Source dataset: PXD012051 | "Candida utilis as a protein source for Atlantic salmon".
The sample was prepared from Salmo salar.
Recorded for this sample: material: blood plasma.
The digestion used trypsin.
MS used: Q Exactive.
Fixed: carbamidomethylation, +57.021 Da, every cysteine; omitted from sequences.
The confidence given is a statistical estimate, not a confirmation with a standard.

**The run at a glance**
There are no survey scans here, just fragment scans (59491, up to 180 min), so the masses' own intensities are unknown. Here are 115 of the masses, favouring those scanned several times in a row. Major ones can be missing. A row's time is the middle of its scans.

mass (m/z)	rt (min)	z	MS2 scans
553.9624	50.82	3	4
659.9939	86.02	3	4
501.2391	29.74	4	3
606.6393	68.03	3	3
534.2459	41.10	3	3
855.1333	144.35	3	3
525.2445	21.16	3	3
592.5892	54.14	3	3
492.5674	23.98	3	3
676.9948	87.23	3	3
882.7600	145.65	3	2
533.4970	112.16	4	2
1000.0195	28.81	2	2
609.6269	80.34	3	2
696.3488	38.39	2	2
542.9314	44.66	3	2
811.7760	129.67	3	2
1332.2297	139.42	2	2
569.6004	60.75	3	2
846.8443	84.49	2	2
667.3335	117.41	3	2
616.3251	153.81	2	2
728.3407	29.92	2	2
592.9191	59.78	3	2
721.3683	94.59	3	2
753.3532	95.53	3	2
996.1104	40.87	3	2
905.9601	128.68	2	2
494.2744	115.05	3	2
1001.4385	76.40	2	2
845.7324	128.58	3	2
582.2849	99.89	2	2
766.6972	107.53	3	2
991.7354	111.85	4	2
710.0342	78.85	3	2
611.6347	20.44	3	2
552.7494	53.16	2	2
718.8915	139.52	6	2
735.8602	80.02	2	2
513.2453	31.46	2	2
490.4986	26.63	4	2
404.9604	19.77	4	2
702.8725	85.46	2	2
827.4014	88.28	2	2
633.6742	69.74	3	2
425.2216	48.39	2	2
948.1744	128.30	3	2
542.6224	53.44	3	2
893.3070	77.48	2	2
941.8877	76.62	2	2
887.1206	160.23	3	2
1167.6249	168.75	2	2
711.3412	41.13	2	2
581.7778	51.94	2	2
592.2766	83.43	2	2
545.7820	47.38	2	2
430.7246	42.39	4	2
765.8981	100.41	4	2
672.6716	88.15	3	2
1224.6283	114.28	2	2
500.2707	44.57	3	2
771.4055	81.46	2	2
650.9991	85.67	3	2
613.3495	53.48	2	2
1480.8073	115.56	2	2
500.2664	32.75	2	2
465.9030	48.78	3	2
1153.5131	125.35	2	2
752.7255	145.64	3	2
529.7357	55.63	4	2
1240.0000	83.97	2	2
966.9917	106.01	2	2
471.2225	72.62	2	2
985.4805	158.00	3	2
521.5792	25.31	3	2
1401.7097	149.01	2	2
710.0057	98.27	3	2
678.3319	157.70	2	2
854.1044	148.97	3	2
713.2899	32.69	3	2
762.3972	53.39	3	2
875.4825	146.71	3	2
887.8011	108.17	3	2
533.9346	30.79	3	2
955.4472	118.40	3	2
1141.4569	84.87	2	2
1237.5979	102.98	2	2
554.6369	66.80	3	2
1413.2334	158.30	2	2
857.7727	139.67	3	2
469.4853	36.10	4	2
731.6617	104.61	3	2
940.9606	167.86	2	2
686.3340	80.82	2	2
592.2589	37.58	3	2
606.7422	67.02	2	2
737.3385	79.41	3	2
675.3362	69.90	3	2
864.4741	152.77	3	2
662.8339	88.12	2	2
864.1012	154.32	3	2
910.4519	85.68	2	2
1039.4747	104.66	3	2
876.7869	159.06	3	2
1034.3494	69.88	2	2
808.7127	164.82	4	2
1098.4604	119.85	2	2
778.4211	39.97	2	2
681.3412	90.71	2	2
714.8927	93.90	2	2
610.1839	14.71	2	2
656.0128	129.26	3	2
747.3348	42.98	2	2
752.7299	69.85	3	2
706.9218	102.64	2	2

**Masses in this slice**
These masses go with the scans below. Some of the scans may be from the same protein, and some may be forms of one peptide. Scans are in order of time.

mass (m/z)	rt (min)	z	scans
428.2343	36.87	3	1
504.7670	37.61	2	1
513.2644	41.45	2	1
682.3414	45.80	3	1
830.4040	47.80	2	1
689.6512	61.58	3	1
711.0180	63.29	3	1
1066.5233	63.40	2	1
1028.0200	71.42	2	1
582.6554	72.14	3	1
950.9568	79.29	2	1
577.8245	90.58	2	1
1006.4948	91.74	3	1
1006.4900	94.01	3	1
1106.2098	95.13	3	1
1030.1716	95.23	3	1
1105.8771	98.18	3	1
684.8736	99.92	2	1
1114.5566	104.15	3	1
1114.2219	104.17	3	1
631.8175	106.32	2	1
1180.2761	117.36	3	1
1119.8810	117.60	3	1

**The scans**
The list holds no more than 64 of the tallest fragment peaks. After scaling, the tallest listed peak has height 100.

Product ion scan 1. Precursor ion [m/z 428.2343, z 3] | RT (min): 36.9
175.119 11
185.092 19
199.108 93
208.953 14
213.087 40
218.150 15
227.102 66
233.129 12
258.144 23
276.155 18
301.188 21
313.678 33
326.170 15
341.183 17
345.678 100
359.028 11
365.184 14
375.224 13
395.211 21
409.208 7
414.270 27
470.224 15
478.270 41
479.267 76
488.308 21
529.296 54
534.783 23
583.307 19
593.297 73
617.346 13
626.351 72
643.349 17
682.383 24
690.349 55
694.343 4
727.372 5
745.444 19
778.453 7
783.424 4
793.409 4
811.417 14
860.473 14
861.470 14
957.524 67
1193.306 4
Peptide call: VPEPDKELVEK
How sure: 99%
Source protein: Apolipoprotein A-II (apoa2, A0A1S3N7Q2)
Annotated peaks: [(258.14, "y2-H2O+"), (276.16, "y2+"), (326.17, "b3+"), (341.18, "int(PDK)"), (375.22, "y3+"), (395.21, "y10+++"), (470.22, "int(EPDK)"), (479.27, "y8++"), (488.31, "y4+"), (534.78, "y9-H2O++"), (583.31, "y10-H2O++"), (617.35, "y5+"), (745.44, "y6+"), (860.47, "y7+"), (861.47, "y7+ isotope"), (957.52, "y8+")]

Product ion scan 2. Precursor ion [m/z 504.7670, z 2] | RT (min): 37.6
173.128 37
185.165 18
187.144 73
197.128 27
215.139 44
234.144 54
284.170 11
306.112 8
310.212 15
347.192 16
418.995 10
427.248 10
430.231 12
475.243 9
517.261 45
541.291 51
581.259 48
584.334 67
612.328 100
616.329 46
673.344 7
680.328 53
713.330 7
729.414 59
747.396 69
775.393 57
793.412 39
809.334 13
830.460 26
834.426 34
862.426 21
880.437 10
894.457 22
Peptide call: (+26.02)-RLMNAYSK
How sure: 75%
Source protein: Apolipoprotein A-II (apoa2, A0A1S3N7Q2), if the peptide is right
Annotated peaks: [(234.14, "y2+"), (427.25, "b3+"), (541.29, "b4+"), (584.33, "a5+"), (612.33, "b5+"), (713.33, "y6+"), (747.40, "a6+"), (775.39, "b6+"), (834.43, "a7+"), (862.43, "b7+")]

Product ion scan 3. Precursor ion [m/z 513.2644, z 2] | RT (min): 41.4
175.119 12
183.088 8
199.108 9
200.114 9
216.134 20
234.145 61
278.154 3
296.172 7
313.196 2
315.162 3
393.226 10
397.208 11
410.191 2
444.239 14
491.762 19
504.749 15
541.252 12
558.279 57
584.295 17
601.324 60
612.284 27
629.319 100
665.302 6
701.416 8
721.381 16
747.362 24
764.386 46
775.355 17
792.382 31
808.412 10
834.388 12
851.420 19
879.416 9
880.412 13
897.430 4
Peptide call: (+43.01)-RLMNAYSK
How sure: 90%
Source protein: Apolipoprotein A-II (apoa2, A0A1S3N7Q2)
Annotated peaks: [(200.11, "b1+"), (216.13, "y2-H2O+"), (234.15, "y2+"), (296.17, "b2-NH3+"), (313.20, "b2+"), (315.16, "b5++"), (397.21, "y3+"), (444.24, "b3+"), (504.75, "precursor-NH3++"), (541.25, "b4-NH3+"), (558.28, "b4+"), (601.32, "a5+"), (629.32, "b5+"), (764.39, "a6+"), (775.36, "b6-NH3+"), (792.38, "b6+"), (851.42, "a7+"), (879.42, "b7+")]

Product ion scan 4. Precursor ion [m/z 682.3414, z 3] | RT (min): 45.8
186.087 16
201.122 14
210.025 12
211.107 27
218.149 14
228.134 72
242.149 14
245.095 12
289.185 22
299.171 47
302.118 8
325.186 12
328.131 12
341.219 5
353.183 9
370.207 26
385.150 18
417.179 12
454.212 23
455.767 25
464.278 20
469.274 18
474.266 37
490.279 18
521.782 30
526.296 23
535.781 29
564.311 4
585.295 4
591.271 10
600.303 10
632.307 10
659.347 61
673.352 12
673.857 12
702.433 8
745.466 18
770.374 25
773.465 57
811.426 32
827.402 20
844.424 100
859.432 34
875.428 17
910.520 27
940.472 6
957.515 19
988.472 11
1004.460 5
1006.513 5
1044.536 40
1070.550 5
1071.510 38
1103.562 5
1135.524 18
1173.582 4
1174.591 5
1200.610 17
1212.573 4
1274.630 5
Peptide call: VQAAVGPM(+15.99)TESLGQGQGQAAK isolated at M+1
How sure: 90%
Source protein: a variant or close relative of Apolipoprotein A-II (apoa2, A0A1S3N7Q2)
Annotated peaks: [(186.09, "int(GQ)"), (201.12, "y2-NH3+"), (211.11, "b2-NH3+"), (218.15, "y2+"), (228.13, "b2+"), (242.15, "int(AAV)"), (245.10, "int(PM(+15.99))"), (289.19, "y3+"), (299.17, "b3+"), (302.12, "int(GPM(+15.99))"), (325.19, "int(AVGP)"), (353.18, "b4-NH3+"), (370.21, "b4+"), (469.27, "b5+"), (474.27, "y5+"), (526.30, "b6+"), (585.30, "y6-NH3+"), (659.35, "y7+"), (827.40, "y9-NH3+"), (844.42, "y9+"), (957.52, "y10+"), (1044.54, "y11+"), (1173.58, "y12+"), (1174.59, "y12+ isotope"), (1274.63, "y13+")]

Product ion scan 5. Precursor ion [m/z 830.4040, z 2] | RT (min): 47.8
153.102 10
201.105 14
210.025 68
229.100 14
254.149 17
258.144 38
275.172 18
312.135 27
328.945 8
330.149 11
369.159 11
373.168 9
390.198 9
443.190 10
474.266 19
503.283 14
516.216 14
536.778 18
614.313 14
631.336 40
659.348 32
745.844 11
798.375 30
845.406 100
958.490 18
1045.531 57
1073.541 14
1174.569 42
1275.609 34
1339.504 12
Peptide call: VGPMTESLGEGQGQAAK
How sure: 99%
Source protein: Apolipoprotein A-II (apoa2, A0A1S3N7Q2)
Annotated peaks: [(201.11, "int(PM-CO)"), (229.10, "int(PM)"), (254.15, "b3+"), (258.14, "int(SLG)"), (312.14, "int(PMT-H2O)"), (330.15, "int(PMT)"), (474.27, "y5+"), (659.35, "y7+"), (845.41, "y9+"), (958.49, "y10+"), (1045.53, "y11+"), (1174.57, "y12+"), (1275.61, "y13+")]

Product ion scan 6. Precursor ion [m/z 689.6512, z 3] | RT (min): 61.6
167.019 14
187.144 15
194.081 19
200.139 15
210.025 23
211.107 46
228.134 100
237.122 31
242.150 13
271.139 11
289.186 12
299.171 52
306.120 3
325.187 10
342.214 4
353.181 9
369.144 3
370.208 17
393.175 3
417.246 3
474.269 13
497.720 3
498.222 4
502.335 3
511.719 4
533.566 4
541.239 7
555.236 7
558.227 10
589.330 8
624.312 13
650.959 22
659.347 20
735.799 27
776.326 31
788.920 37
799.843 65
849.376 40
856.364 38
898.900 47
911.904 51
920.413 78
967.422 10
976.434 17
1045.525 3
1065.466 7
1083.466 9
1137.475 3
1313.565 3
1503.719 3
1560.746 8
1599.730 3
Compared with scan 5, the neutral mass is about 407.14 Da heavier. The peaks in common include scan 5's y5+, y7+ and y11+.
Peptide call: VQAAVGPMTESLGEGQGQAAK plus a calcium ion in place of two protons (+37.947 Da), site not determined
How sure: 90%
Source protein: Apolipoprotein A-II (apoa2, A0A1S3N7Q2)
Annotated peaks: [(200.14, "a2+"), (211.11, "b2-NH3+"), (228.13, "b2+"), (242.15, "int(AAV)"), (271.14, "int(QAA)"), (289.19, "y3+"), (299.17, "b3+"), (325.19, "int(AVGP)"), (342.21, "a4+"), (353.18, "b4-NH3+"), (370.21, "b4+"), (417.25, "y4+"), (474.27, "y5+"), (659.35, "y7+"), (799.84, "y16++"), (849.38, "y17++"), (911.90, "y19-NH3++"), (920.41, "y19++"), (1045.53, "y11+"), (1313.57, "y13+")]

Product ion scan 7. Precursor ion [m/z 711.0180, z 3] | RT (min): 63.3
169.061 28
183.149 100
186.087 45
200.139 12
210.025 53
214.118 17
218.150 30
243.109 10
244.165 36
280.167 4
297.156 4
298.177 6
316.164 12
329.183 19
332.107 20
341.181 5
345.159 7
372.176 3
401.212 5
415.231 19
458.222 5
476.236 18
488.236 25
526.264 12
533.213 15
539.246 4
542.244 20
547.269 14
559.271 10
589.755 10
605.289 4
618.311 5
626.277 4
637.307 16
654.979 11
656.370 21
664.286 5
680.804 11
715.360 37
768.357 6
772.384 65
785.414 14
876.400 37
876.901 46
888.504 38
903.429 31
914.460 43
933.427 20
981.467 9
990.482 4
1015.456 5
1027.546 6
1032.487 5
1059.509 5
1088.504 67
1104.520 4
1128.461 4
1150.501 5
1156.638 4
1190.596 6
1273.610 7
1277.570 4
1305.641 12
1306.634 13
Peptide call: GQGQGQAAKDYIEELQGNPK
How sure: 99%
Source protein: a variant or close relative of Apolipoprotein A-II (apoa2, A0A1S3N7Q2)
Annotated peaks: [(169.06, "b2-NH3+"), (186.09, "b2+"), (243.11, "b3+"), (244.17, "y2+"), (341.18, "y3-NH3+"), (372.18, "int(IEE)"), (415.23, "y4+"), (526.26, "y5-NH3+"), (656.37, "y6+"), (785.41, "y7+"), (914.46, "y8+"), (1027.55, "y9+"), (1104.52, "b11+"), (1190.60, "y10+"), (1305.64, "y11+"), (1306.63, "y11+ isotope")]

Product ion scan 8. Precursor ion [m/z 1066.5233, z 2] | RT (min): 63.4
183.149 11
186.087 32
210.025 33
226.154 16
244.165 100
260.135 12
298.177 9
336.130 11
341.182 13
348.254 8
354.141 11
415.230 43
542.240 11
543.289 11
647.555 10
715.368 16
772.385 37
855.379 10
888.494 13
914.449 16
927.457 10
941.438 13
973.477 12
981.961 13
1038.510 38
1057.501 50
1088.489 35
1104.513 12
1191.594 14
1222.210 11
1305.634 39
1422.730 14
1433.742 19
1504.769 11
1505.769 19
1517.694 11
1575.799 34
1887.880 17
Peptide call: GEGQGQAAKDYIEELQGNPK
How sure: 90%
Source protein: Apolipoprotein A-II (apoa2, A0A1S3N7Q2)
Annotated peaks: [(186.09, "int(GQ)"), (226.15, "y2-H2O+"), (244.17, "y2+"), (341.18, "y3-NH3+"), (354.14, "b4-H2O+"), (415.23, "y4+"), (543.29, "y5+"), (914.45, "y8+"), (973.48, "y18++"), (1057.50, "precursor-H2O++"), (1305.63, "y11+"), (1433.74, "y12+"), (1504.77, "y13+"), (1505.77, "y13+ isotope"), (1575.80, "y14+")]

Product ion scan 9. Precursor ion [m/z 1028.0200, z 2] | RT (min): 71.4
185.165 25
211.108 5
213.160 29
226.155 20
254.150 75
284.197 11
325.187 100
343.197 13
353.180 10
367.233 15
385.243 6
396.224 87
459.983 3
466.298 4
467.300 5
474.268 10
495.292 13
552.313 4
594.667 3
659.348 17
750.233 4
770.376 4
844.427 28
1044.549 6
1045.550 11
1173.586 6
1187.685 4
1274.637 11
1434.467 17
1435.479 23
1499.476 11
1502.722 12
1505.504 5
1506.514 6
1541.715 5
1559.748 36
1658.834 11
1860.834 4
Peptide call: (+26.02)-VQAAVGPMTESLGEGQGQAAK
How sure: 40%
Source protein: Apolipoprotein A-II (apoa2, A0A1S3N7Q2), if the peptide is right
Annotated peaks: [(226.16, "a2+"), (254.15, "b2+"), (325.19, "b3+"), (396.22, "b4+"), (467.30, "a5+"), (474.27, "y5+"), (495.29, "b5+"), (552.31, "b6+"), (659.35, "y7+"), (770.38, "y8-H2O+")]

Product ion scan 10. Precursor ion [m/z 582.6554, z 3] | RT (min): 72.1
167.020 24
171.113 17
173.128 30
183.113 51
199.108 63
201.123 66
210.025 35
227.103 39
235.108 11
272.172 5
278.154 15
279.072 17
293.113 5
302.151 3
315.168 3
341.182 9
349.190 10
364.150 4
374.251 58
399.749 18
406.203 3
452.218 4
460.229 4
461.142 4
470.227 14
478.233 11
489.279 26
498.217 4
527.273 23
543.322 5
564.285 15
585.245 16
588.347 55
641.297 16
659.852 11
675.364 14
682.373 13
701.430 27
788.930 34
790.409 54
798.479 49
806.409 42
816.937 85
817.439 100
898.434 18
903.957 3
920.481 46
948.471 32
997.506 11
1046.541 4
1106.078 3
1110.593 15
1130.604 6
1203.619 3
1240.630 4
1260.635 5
Peptide call: IGSGLVQEAAPLVDKAR with a sodium ion in place of a proton (+21.982 Da) (unlocalised)
How sure: 90%
Source protein: Apolipoprotein A-II (apoa2, A0A1S3N7Q2)
Annotated peaks: [(171.11, "b2+"), (315.17, "b4+"), (374.25, "y3+"), (399.75, "y7++"), (489.28, "y4+"), (588.35, "y5+"), (659.85, "y12++"), (701.43, "y6+"), (798.48, "y7+"), (806.41, "b8+"), (816.94, "y16++"), (817.44, "y16++ isotope"), (920.48, "a10+"), (948.47, "b10+"), (1240.63, "b13-NH3+")]

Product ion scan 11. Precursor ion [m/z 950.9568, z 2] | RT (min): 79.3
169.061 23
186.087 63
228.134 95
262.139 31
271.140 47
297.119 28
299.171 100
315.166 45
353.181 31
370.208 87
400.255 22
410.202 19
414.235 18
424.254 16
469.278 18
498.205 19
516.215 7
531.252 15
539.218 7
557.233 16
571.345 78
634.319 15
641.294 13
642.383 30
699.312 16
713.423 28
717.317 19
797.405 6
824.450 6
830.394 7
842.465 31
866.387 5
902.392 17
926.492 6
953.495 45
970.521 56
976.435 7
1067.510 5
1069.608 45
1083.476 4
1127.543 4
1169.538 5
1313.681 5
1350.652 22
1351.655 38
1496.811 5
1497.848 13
Compared with scan 6, this peptide measures about 166.03 Da lighter. Recurring here: that scan's b2+, b3+ and b4+.
Peptide call: VQAAVGPMTESLGEGQGQAA
How sure: 90%
Source protein: Apolipoprotein A-II (apoa2, A0A1S3N7Q2)
Annotated peaks: [(228.13, "b2+"), (271.14, "y3-H2O+"), (299.17, "b3+"), (353.18, "b4-NH3+"), (370.21, "b4+"), (469.28, "b5+"), (531.25, "y6+"), (699.31, "y8-H2O+"), (717.32, "y8+"), (830.39, "y9+")]

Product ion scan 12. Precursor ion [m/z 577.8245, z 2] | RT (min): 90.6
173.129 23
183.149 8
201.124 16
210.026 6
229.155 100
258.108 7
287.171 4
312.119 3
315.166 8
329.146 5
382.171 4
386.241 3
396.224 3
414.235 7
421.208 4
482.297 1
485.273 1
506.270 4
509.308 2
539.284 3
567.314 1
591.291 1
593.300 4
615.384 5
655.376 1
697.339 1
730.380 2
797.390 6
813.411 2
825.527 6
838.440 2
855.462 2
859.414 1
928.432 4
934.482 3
Peptide call: IGSGLVQEAAPL
How sure: 75%
Source protein: Apolipoprotein A-II (apoa2, A0A1S3N7Q2), if the peptide is right
Annotated peaks: [(229.16, "y2+"), (258.11, "int(QE)"), (287.17, "a4+"), (315.17, "b4+"), (329.15, "int(QEA)"), (509.31, "b6-H2O+"), (655.38, "b7+"), (838.44, "b9-NH3+"), (855.46, "b9+")]

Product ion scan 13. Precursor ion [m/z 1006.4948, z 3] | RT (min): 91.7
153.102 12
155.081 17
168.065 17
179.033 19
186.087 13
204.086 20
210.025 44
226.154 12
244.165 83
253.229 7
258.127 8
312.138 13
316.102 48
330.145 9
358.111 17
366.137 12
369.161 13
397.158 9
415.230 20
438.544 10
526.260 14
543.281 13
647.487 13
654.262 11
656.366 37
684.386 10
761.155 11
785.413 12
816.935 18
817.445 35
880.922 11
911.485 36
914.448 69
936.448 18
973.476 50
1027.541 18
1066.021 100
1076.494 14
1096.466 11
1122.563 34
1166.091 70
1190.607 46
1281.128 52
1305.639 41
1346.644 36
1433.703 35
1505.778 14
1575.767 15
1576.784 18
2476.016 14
Against scan 8, this peptide measures about 885.43 Da heavier. Recurring here: scan 8's y2+, y4+, y5+, y8+, y11+ and y18++.
Peptide call: AVGPMTESLGEGQGQAAKDYIEELQGNPK
How sure: 90%
Source protein: Apolipoprotein A-II (apoa2, A0A1S3N7Q2)
Annotated peaks: [(153.10, "b2-H2O+"), (226.15, "y2-H2O+"), (244.17, "y2+"), (312.14, "int(PMT-H2O)"), (330.15, "int(PMT)"), (415.23, "y4+"), (526.26, "y5-NH3+"), (543.28, "y5+"), (656.37, "y6+"), (785.41, "y7+"), (914.45, "y8+"), (936.45, "y17-NH3++"), (973.48, "y18++"), (1027.54, "y9+"), (1190.61, "y10+"), (1305.64, "y11+"), (1433.70, "y12+")]

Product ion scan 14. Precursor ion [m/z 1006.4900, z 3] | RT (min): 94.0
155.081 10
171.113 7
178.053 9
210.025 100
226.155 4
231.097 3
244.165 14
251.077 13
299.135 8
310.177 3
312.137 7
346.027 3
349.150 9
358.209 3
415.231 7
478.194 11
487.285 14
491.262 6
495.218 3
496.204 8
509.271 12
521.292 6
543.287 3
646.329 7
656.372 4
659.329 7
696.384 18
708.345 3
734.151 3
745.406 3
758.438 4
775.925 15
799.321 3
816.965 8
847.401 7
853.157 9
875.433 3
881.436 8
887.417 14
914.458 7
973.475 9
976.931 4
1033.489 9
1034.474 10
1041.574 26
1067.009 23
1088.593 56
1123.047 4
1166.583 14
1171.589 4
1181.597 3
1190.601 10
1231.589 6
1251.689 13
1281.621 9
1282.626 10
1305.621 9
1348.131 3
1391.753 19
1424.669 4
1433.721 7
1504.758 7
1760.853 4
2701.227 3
The same precursor as scan 13, but 2 min later. The peaks in common include scan 13's y4+, y5+, y6+, y8+, y10+, y11+, y12+ and y18++.
Peptide call: AVGPMTESLGEGQGQAAKDYIEELQGNPK
How sure: 99%
Source protein: Apolipoprotein A-II (apoa2, A0A1S3N7Q2)
Annotated peaks: [(171.11, "b2+"), (226.16, "y2-H2O+"), (244.17, "y2+"), (358.21, "y3+"), (415.23, "y4+"), (543.29, "y5+"), (656.37, "y6+"), (914.46, "y8+"), (973.48, "y18++"), (1123.05, "y21++"), (1166.58, "y22++"), (1190.60, "y10+"), (1281.62, "y24++"), (1305.62, "y11+"), (1424.67, "b15-H2O+"), (1433.72, "y12+"), (1504.76, "y13+"), (1760.85, "y16+")]

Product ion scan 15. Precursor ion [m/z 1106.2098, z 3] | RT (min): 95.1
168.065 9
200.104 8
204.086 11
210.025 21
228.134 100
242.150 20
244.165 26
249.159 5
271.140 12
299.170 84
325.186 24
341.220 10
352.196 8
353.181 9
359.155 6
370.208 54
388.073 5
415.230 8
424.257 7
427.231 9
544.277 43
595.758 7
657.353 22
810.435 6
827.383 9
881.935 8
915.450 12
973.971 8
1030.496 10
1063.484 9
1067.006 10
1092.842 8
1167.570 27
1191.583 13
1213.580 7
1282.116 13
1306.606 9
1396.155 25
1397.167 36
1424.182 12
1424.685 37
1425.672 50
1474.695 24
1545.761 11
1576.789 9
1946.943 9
Against scan 14, this peptide measures about 299.16 Da heavier. Recurring here: that scan's y2+ and y4+. Shifted by that mass: scan 14's y3+ to 657.35 (y6+ here).
Peptide call: VQAAVGPMTESLGEGQGQAAKDYIEELQ(+0.98)GNPK
How sure: 85%
Other contenders: VQAAVGPMTESLGEGQGQAAKDYIEELQGN(+0.98)PK - 10%
Same sequence; the site is what is uncertain.
Source protein: Apolipoprotein A-II (apoa2, A0A1S3N7Q2)
Annotated peaks, taking the likeliest candidate: [(200.10, "int(QA)"), (228.13, "b2+"), (242.15, "int(AAV)"), (244.17, "y2+"), (271.14, "int(QAA)"), (299.17, "b3+"), (325.19, "int(AVGP)"), (352.20, "b4-H2O+"), (353.18, "b4-NH3+"), (370.21, "b4+"), (415.23, "y4+"), (544.28, "y5+"), (657.35, "y6+"), (915.45, "y8+"), (973.97, "y18++"), (1030.50, "y30+++"), (1067.01, "y20++"), (1167.57, "b12-NH3+"), (1191.58, "y10+"), (1282.12, "y24++"), (1306.61, "y11+"), (1396.16, "y26++"), (1424.69, "y27++"), (1576.79, "y14+"), (1946.94, "y18+")]

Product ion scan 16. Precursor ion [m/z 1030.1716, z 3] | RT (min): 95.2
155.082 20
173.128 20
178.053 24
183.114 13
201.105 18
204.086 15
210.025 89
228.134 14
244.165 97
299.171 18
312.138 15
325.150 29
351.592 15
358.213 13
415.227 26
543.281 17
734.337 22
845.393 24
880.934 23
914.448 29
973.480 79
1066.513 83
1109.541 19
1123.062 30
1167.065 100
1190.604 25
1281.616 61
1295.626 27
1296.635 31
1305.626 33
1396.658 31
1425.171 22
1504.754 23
Relative to scan 13, the neutral mass is about 71.03 Da heavier. Recurring here: scan 13's y2+, y4+, y5+, y8+, y10+, y11+ and y18++. Shifted by that mass: that scan's y12+ to 1504.75 (y13+ here).
Peptide call: AAVGPMTESLGEGQGQAAKDYIEELQGNPK
How sure: 90%
Source protein: Apolipoprotein A-II (apoa2, A0A1S3N7Q2)
Annotated peaks: [(155.08, "int(GP)"), (228.13, "int(AVG)"), (244.17, "y2+"), (299.17, "b4+"), (358.21, "y3+"), (415.23, "y4+"), (543.28, "y5+"), (880.93, "y16++"), (914.45, "y8+"), (973.48, "y18++"), (1066.51, "y20++"), (1123.06, "y21++"), (1190.60, "y10+"), (1281.62, "y24++"), (1305.63, "y11+"), (1504.75, "y13+")]

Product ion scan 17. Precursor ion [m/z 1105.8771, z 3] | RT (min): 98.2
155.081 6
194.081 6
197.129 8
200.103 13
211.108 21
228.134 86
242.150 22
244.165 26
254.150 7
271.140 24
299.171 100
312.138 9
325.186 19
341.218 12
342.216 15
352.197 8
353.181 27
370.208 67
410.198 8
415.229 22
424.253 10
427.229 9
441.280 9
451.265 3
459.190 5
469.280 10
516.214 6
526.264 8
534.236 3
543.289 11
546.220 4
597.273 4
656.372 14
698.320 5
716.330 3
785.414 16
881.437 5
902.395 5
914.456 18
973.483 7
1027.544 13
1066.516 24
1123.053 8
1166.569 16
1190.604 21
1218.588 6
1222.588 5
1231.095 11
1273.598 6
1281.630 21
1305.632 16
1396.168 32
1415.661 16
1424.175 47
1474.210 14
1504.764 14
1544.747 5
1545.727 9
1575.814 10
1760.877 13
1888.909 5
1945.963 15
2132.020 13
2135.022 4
Relative to scan 15, the neutral mass is about 1.00 Da lighter. Recurring here: scan 15's b2+, b3+, b4+, y2+ and y4+. Shifted by that mass: that scan's y5+ to 543.29, y8+ to 914.46, y10+ to 1190.60, y11+ to 1305.63, y18+ to 1945.96.
Peptide call: VQAAVGPMTESLGEGQGQAAKDYIEELQGNPK
How sure: 99%
Source protein: Apolipoprotein A-II (apoa2, A0A1S3N7Q2)
Annotated peaks: [(155.08, "int(GP)"), (200.10, "int(QA)"), (211.11, "b2-NH3+"), (228.13, "b2+"), (242.15, "int(LQ)"), (244.17, "y2+"), (254.15, "int(VGP)"), (271.14, "int(QAA)"), (299.17, "b3+"), (325.19, "int(AVGP)"), (342.22, "a4+"), (352.20, "b4-H2O+"), (353.18, "b4-NH3+"), (370.21, "b4+"), (415.23, "y4+"), (441.28, "a5+"), (451.27, "b5-H2O+"), (459.19, "int(PMTE)"), (469.28, "b5+"), (526.26, "y5-NH3+"), (543.29, "y5+"), (546.22, "int(PMTES)"), (656.37, "y6+"), (785.41, "y7+"), (914.46, "y8+"), (973.48, "y18++"), (1027.54, "y9+"), (1066.52, "y20++"), (1123.05, "y21++"), (1166.57, "y22++"), (1190.60, "y10+"), (1222.59, "y23-NH3++"), (1231.10, "y23++"), (1305.63, "y11+"), (1415.66, "y27-NH3++"), (1424.18, "y27++"), (1504.76, "y13+"), (1544.75, "y30++"), (1760.88, "y16+"), (1945.96, "y18+"), (2132.02, "y20+")]

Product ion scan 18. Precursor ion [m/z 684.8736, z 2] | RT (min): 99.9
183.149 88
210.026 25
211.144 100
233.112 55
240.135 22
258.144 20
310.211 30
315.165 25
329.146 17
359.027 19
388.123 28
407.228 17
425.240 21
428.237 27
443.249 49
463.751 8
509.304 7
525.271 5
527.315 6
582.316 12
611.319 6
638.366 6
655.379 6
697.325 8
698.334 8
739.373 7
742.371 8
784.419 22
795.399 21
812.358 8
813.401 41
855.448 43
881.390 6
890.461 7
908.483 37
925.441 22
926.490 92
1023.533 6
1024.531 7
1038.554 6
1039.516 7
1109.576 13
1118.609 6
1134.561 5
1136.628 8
Peptide call: IGSGLVQEAAPLVD
How sure: 99%
Source protein: Apolipoprotein A-II (apoa2, A0A1S3N7Q2)
Annotated peaks: [(183.15, "int(PL-CO)"), (211.14, "int(PL)"), (233.11, "y2+"), (240.14, "b3-H2O+"), (258.14, "b3+"), (310.21, "int(PLV)"), (315.17, "b4+"), (329.15, "int(QEA)"), (425.24, "y4-H2O+"), (443.25, "y4+"), (509.30, "b6-H2O+"), (527.32, "b6+"), (655.38, "b7+"), (784.42, "b8+"), (855.45, "b9+"), (908.48, "b10-H2O+"), (926.49, "b10+"), (1023.53, "b11+"), (1024.53, "b11+ isotope"), (1118.61, "b12-H2O+"), (1136.63, "b12+")]

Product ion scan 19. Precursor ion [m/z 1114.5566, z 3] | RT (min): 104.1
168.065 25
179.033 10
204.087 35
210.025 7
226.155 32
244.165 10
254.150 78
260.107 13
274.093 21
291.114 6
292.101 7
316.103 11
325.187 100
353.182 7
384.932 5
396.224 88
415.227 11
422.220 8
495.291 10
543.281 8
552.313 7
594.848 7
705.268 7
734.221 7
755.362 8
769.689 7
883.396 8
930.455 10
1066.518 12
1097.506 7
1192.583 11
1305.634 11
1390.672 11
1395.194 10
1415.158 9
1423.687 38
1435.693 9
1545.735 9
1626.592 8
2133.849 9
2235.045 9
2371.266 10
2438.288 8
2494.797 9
Peptide call: (+26.02)-VQAAVGPMTESLGEGQGQAAKDYIEELQGNPK
How sure: 40%
Source protein: Apolipoprotein A-II (apoa2, A0A1S3N7Q2), if the peptide is right
Annotated peaks: [(226.16, "a2+"), (244.17, "y2+"), (254.15, "b2+"), (325.19, "b3+"), (396.22, "b4+"), (415.23, "y4+"), (495.29, "b5+"), (552.31, "b6+"), (1066.52, "y20++"), (1305.63, "y11+"), (1415.16, "y27-H2O++"), (1435.69, "b15-H2O+")]

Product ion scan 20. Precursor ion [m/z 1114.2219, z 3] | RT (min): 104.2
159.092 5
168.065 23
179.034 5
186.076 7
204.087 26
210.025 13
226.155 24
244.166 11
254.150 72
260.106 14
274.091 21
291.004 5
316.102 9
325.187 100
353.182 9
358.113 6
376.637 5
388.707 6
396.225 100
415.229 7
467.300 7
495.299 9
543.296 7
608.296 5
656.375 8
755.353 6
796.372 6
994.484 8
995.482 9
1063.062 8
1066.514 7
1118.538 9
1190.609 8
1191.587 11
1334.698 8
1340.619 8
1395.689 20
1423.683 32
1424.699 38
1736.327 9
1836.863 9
Peptide call: (+26.02)-VQAAVGPMTESLGQGQGQAAKDYIEELQGNPK
How sure: 40%
Source protein: a variant or close relative of Apolipoprotein A-II (apoa2, A0A1S3N7Q2), if the peptide is right
Annotated peaks: [(226.16, "a2+"), (244.17, "y2+"), (254.15, "b2+"), (325.19, "b3+"), (396.23, "b4+"), (415.23, "y4+"), (467.30, "a5+"), (495.30, "b5+"), (543.30, "y5+"), (656.38, "y6+"), (1190.61, "y10+"), (1395.69, "b14+"), (1423.68, "y27++")]

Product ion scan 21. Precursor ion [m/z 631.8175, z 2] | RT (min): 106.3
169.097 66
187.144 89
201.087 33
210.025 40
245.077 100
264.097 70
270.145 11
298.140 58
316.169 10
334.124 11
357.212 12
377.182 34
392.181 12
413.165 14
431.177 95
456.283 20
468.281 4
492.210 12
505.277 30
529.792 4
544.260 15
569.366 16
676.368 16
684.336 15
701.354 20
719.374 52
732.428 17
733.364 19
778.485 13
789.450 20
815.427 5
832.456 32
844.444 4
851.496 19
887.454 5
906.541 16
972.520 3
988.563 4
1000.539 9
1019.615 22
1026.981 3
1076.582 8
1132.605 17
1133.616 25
Peptide call: (+43.01)-GYLDKVLPAED
How sure: 90%
Source protein: a variant or close relative of Apolipoprotein A-II (apoa2, A0A1S3N7Q2)
Annotated peaks: [(169.10, "int(PA)"), (201.09, "int(AE)"), (245.08, "y2-H2O+"), (264.10, "b2+"), (298.14, "int(PAE)"), (334.12, "y3+"), (357.21, "int(LDK)"), (377.18, "b3+"), (392.18, "int(YLD)"), (413.17, "y4-H2O+"), (431.18, "y4+"), (456.28, "int(LDKV)"), (492.21, "b4+"), (544.26, "y5+"), (719.37, "b6+"), (815.43, "b7-NH3+"), (832.46, "b7+"), (1000.54, "b9+")]

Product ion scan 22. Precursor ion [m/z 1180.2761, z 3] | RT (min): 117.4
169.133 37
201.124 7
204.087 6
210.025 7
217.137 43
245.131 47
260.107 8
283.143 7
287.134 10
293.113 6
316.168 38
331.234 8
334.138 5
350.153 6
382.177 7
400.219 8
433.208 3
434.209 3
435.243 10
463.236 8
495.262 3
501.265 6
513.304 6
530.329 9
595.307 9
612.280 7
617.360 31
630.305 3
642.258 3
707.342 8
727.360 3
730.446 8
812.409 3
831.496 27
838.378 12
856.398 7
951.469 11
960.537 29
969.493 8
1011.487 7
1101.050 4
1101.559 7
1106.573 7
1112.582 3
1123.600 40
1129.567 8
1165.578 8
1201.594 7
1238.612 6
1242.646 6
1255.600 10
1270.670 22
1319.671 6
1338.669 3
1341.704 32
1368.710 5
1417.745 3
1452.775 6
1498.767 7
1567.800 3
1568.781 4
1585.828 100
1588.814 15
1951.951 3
Peptide call: unassigned

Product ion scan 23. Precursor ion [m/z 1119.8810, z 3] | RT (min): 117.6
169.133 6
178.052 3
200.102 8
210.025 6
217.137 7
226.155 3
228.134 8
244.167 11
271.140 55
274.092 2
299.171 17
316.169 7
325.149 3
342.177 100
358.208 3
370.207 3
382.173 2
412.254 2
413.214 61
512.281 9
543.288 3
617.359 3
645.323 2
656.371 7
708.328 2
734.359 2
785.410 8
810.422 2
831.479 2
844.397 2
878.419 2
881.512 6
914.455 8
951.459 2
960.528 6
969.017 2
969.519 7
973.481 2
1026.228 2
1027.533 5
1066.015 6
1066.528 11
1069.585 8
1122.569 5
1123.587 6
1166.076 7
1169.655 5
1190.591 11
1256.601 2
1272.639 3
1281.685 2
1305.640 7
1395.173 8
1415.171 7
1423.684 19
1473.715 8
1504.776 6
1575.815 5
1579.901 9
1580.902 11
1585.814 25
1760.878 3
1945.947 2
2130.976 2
Compared with scan 7, the neutral mass is about 1226.59 Da heavier. The peaks in common include that scan's y2+, y6+, y7+, y8+, y9+, y10+ and y11+.
Peptide call: (+43.01)-VQAAVGPMTESLGQGQGQAAKDYIEELQGNPK
How sure: 90%
Source protein: a variant or close relative of Apolipoprotein A-II (apoa2, A0A1S3N7Q2)
Annotated peaks: [(200.10, "int(QA)"), (226.16, "y2-H2O+"), (228.13, "int(AVG)"), (244.17, "y2+"), (271.14, "b2+"), (299.17, "int(LGQ)"), (325.15, "b3-NH3+"), (342.18, "b3+"), (358.21, "y3+"), (370.21, "int(QAAV)"), (413.21, "b4+"), (512.28, "b5+"), (543.29, "y5+"), (656.37, "y6+"), (785.41, "y7+"), (914.46, "y8+"), (973.48, "y18++"), (1027.53, "y9+"), (1066.02, "y20++"), (1122.57, "y21++"), (1190.59, "y10+"), (1305.64, "y11+"), (1395.17, "y26++"), (1415.17, "y27-NH3++"), (1423.68, "y27++"), (1504.78, "y13+"), (1575.82, "y14+"), (1760.88, "y16+"), (1945.95, "y18+")]

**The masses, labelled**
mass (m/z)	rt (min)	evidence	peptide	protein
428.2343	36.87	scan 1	VPEPDKELVEK	apoa2
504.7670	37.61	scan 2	(+26.02)-RLMNAYSK (uncertain)	apoa2, if the peptide is right
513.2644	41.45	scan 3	(+43.01)-RLMNAYSK	apoa2
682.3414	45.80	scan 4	VQAAVGPM(+15.99)TESLGQGQGQAAK isolated at M+1	a variant or close relative of apoa2
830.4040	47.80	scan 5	VGPMTESLGEGQGQAAK	apoa2
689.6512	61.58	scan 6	VQAAVGPMTESLGEGQGQAAK and a calcium ion in place of two protons (+37.947 Da), position not fixed by the fragments	apoa2
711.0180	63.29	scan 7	GQGQGQAAKDYIEELQGNPK	a variant or close relative of apoa2
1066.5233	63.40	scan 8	GEGQGQAAKDYIEELQGNPK	apoa2
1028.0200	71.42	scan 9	(+26.02)-VQAAVGPMTESLGEGQGQAAK (only a guess)	apoa2, if the peptide is right
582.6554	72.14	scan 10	IGSGLVQEAAPLVDKAR with a sodium ion in place of a proton (+21.982 Da) (unlocalised)	apoa2
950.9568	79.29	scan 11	VQAAVGPMTESLGEGQGQAA	apoa2
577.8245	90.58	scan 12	IGSGLVQEAAPL (uncertain)	apoa2, if the peptide is right
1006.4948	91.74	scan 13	AVGPMTESLGEGQGQAAKDYIEELQGNPK	apoa2
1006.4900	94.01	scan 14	AVGPMTESLGEGQGQAAKDYIEELQGNPK	apoa2
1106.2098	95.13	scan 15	VQAAVGPMTESLGEGQGQAAKDYIEELQ(+0.98)GNPK (site uncertain)	apoa2
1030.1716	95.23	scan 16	AAVGPMTESLGEGQGQAAKDYIEELQGNPK	apoa2
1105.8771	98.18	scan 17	VQAAVGPMTESLGEGQGQAAKDYIEELQGNPK	apoa2
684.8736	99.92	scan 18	IGSGLVQEAAPLVD	apoa2
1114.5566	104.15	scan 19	(+26.02)-VQAAVGPMTESLGEGQGQAAKDYIEELQGNPK (only a guess)	apoa2, if the peptide is right
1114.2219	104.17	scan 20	(+26.02)-VQAAVGPMTESLGQGQGQAAKDYIEELQGNPK (only a guess)	a variant or close relative of apoa2, if the peptide is right
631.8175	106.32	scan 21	(+43.01)-GYLDKVLPAED	a variant or close relative of apoa2
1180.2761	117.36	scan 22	unknown	-
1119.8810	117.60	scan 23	(+43.01)-VQAAVGPMTESLGQGQGQAAKDYIEELQGNPK	a variant or close relative of apoa2

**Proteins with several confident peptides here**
- Scans 1, 3, 4, 5, 6, 7, 8, 10, 11, 13, 14, 15, 16, 17, 18, 21 and 23: 15 peptides of Apolipoprotein A-II (apoa2, A0A1S3N7Q2) or of its close relatives. Scans 2, 9, 12, 19 and 20 may belong here too.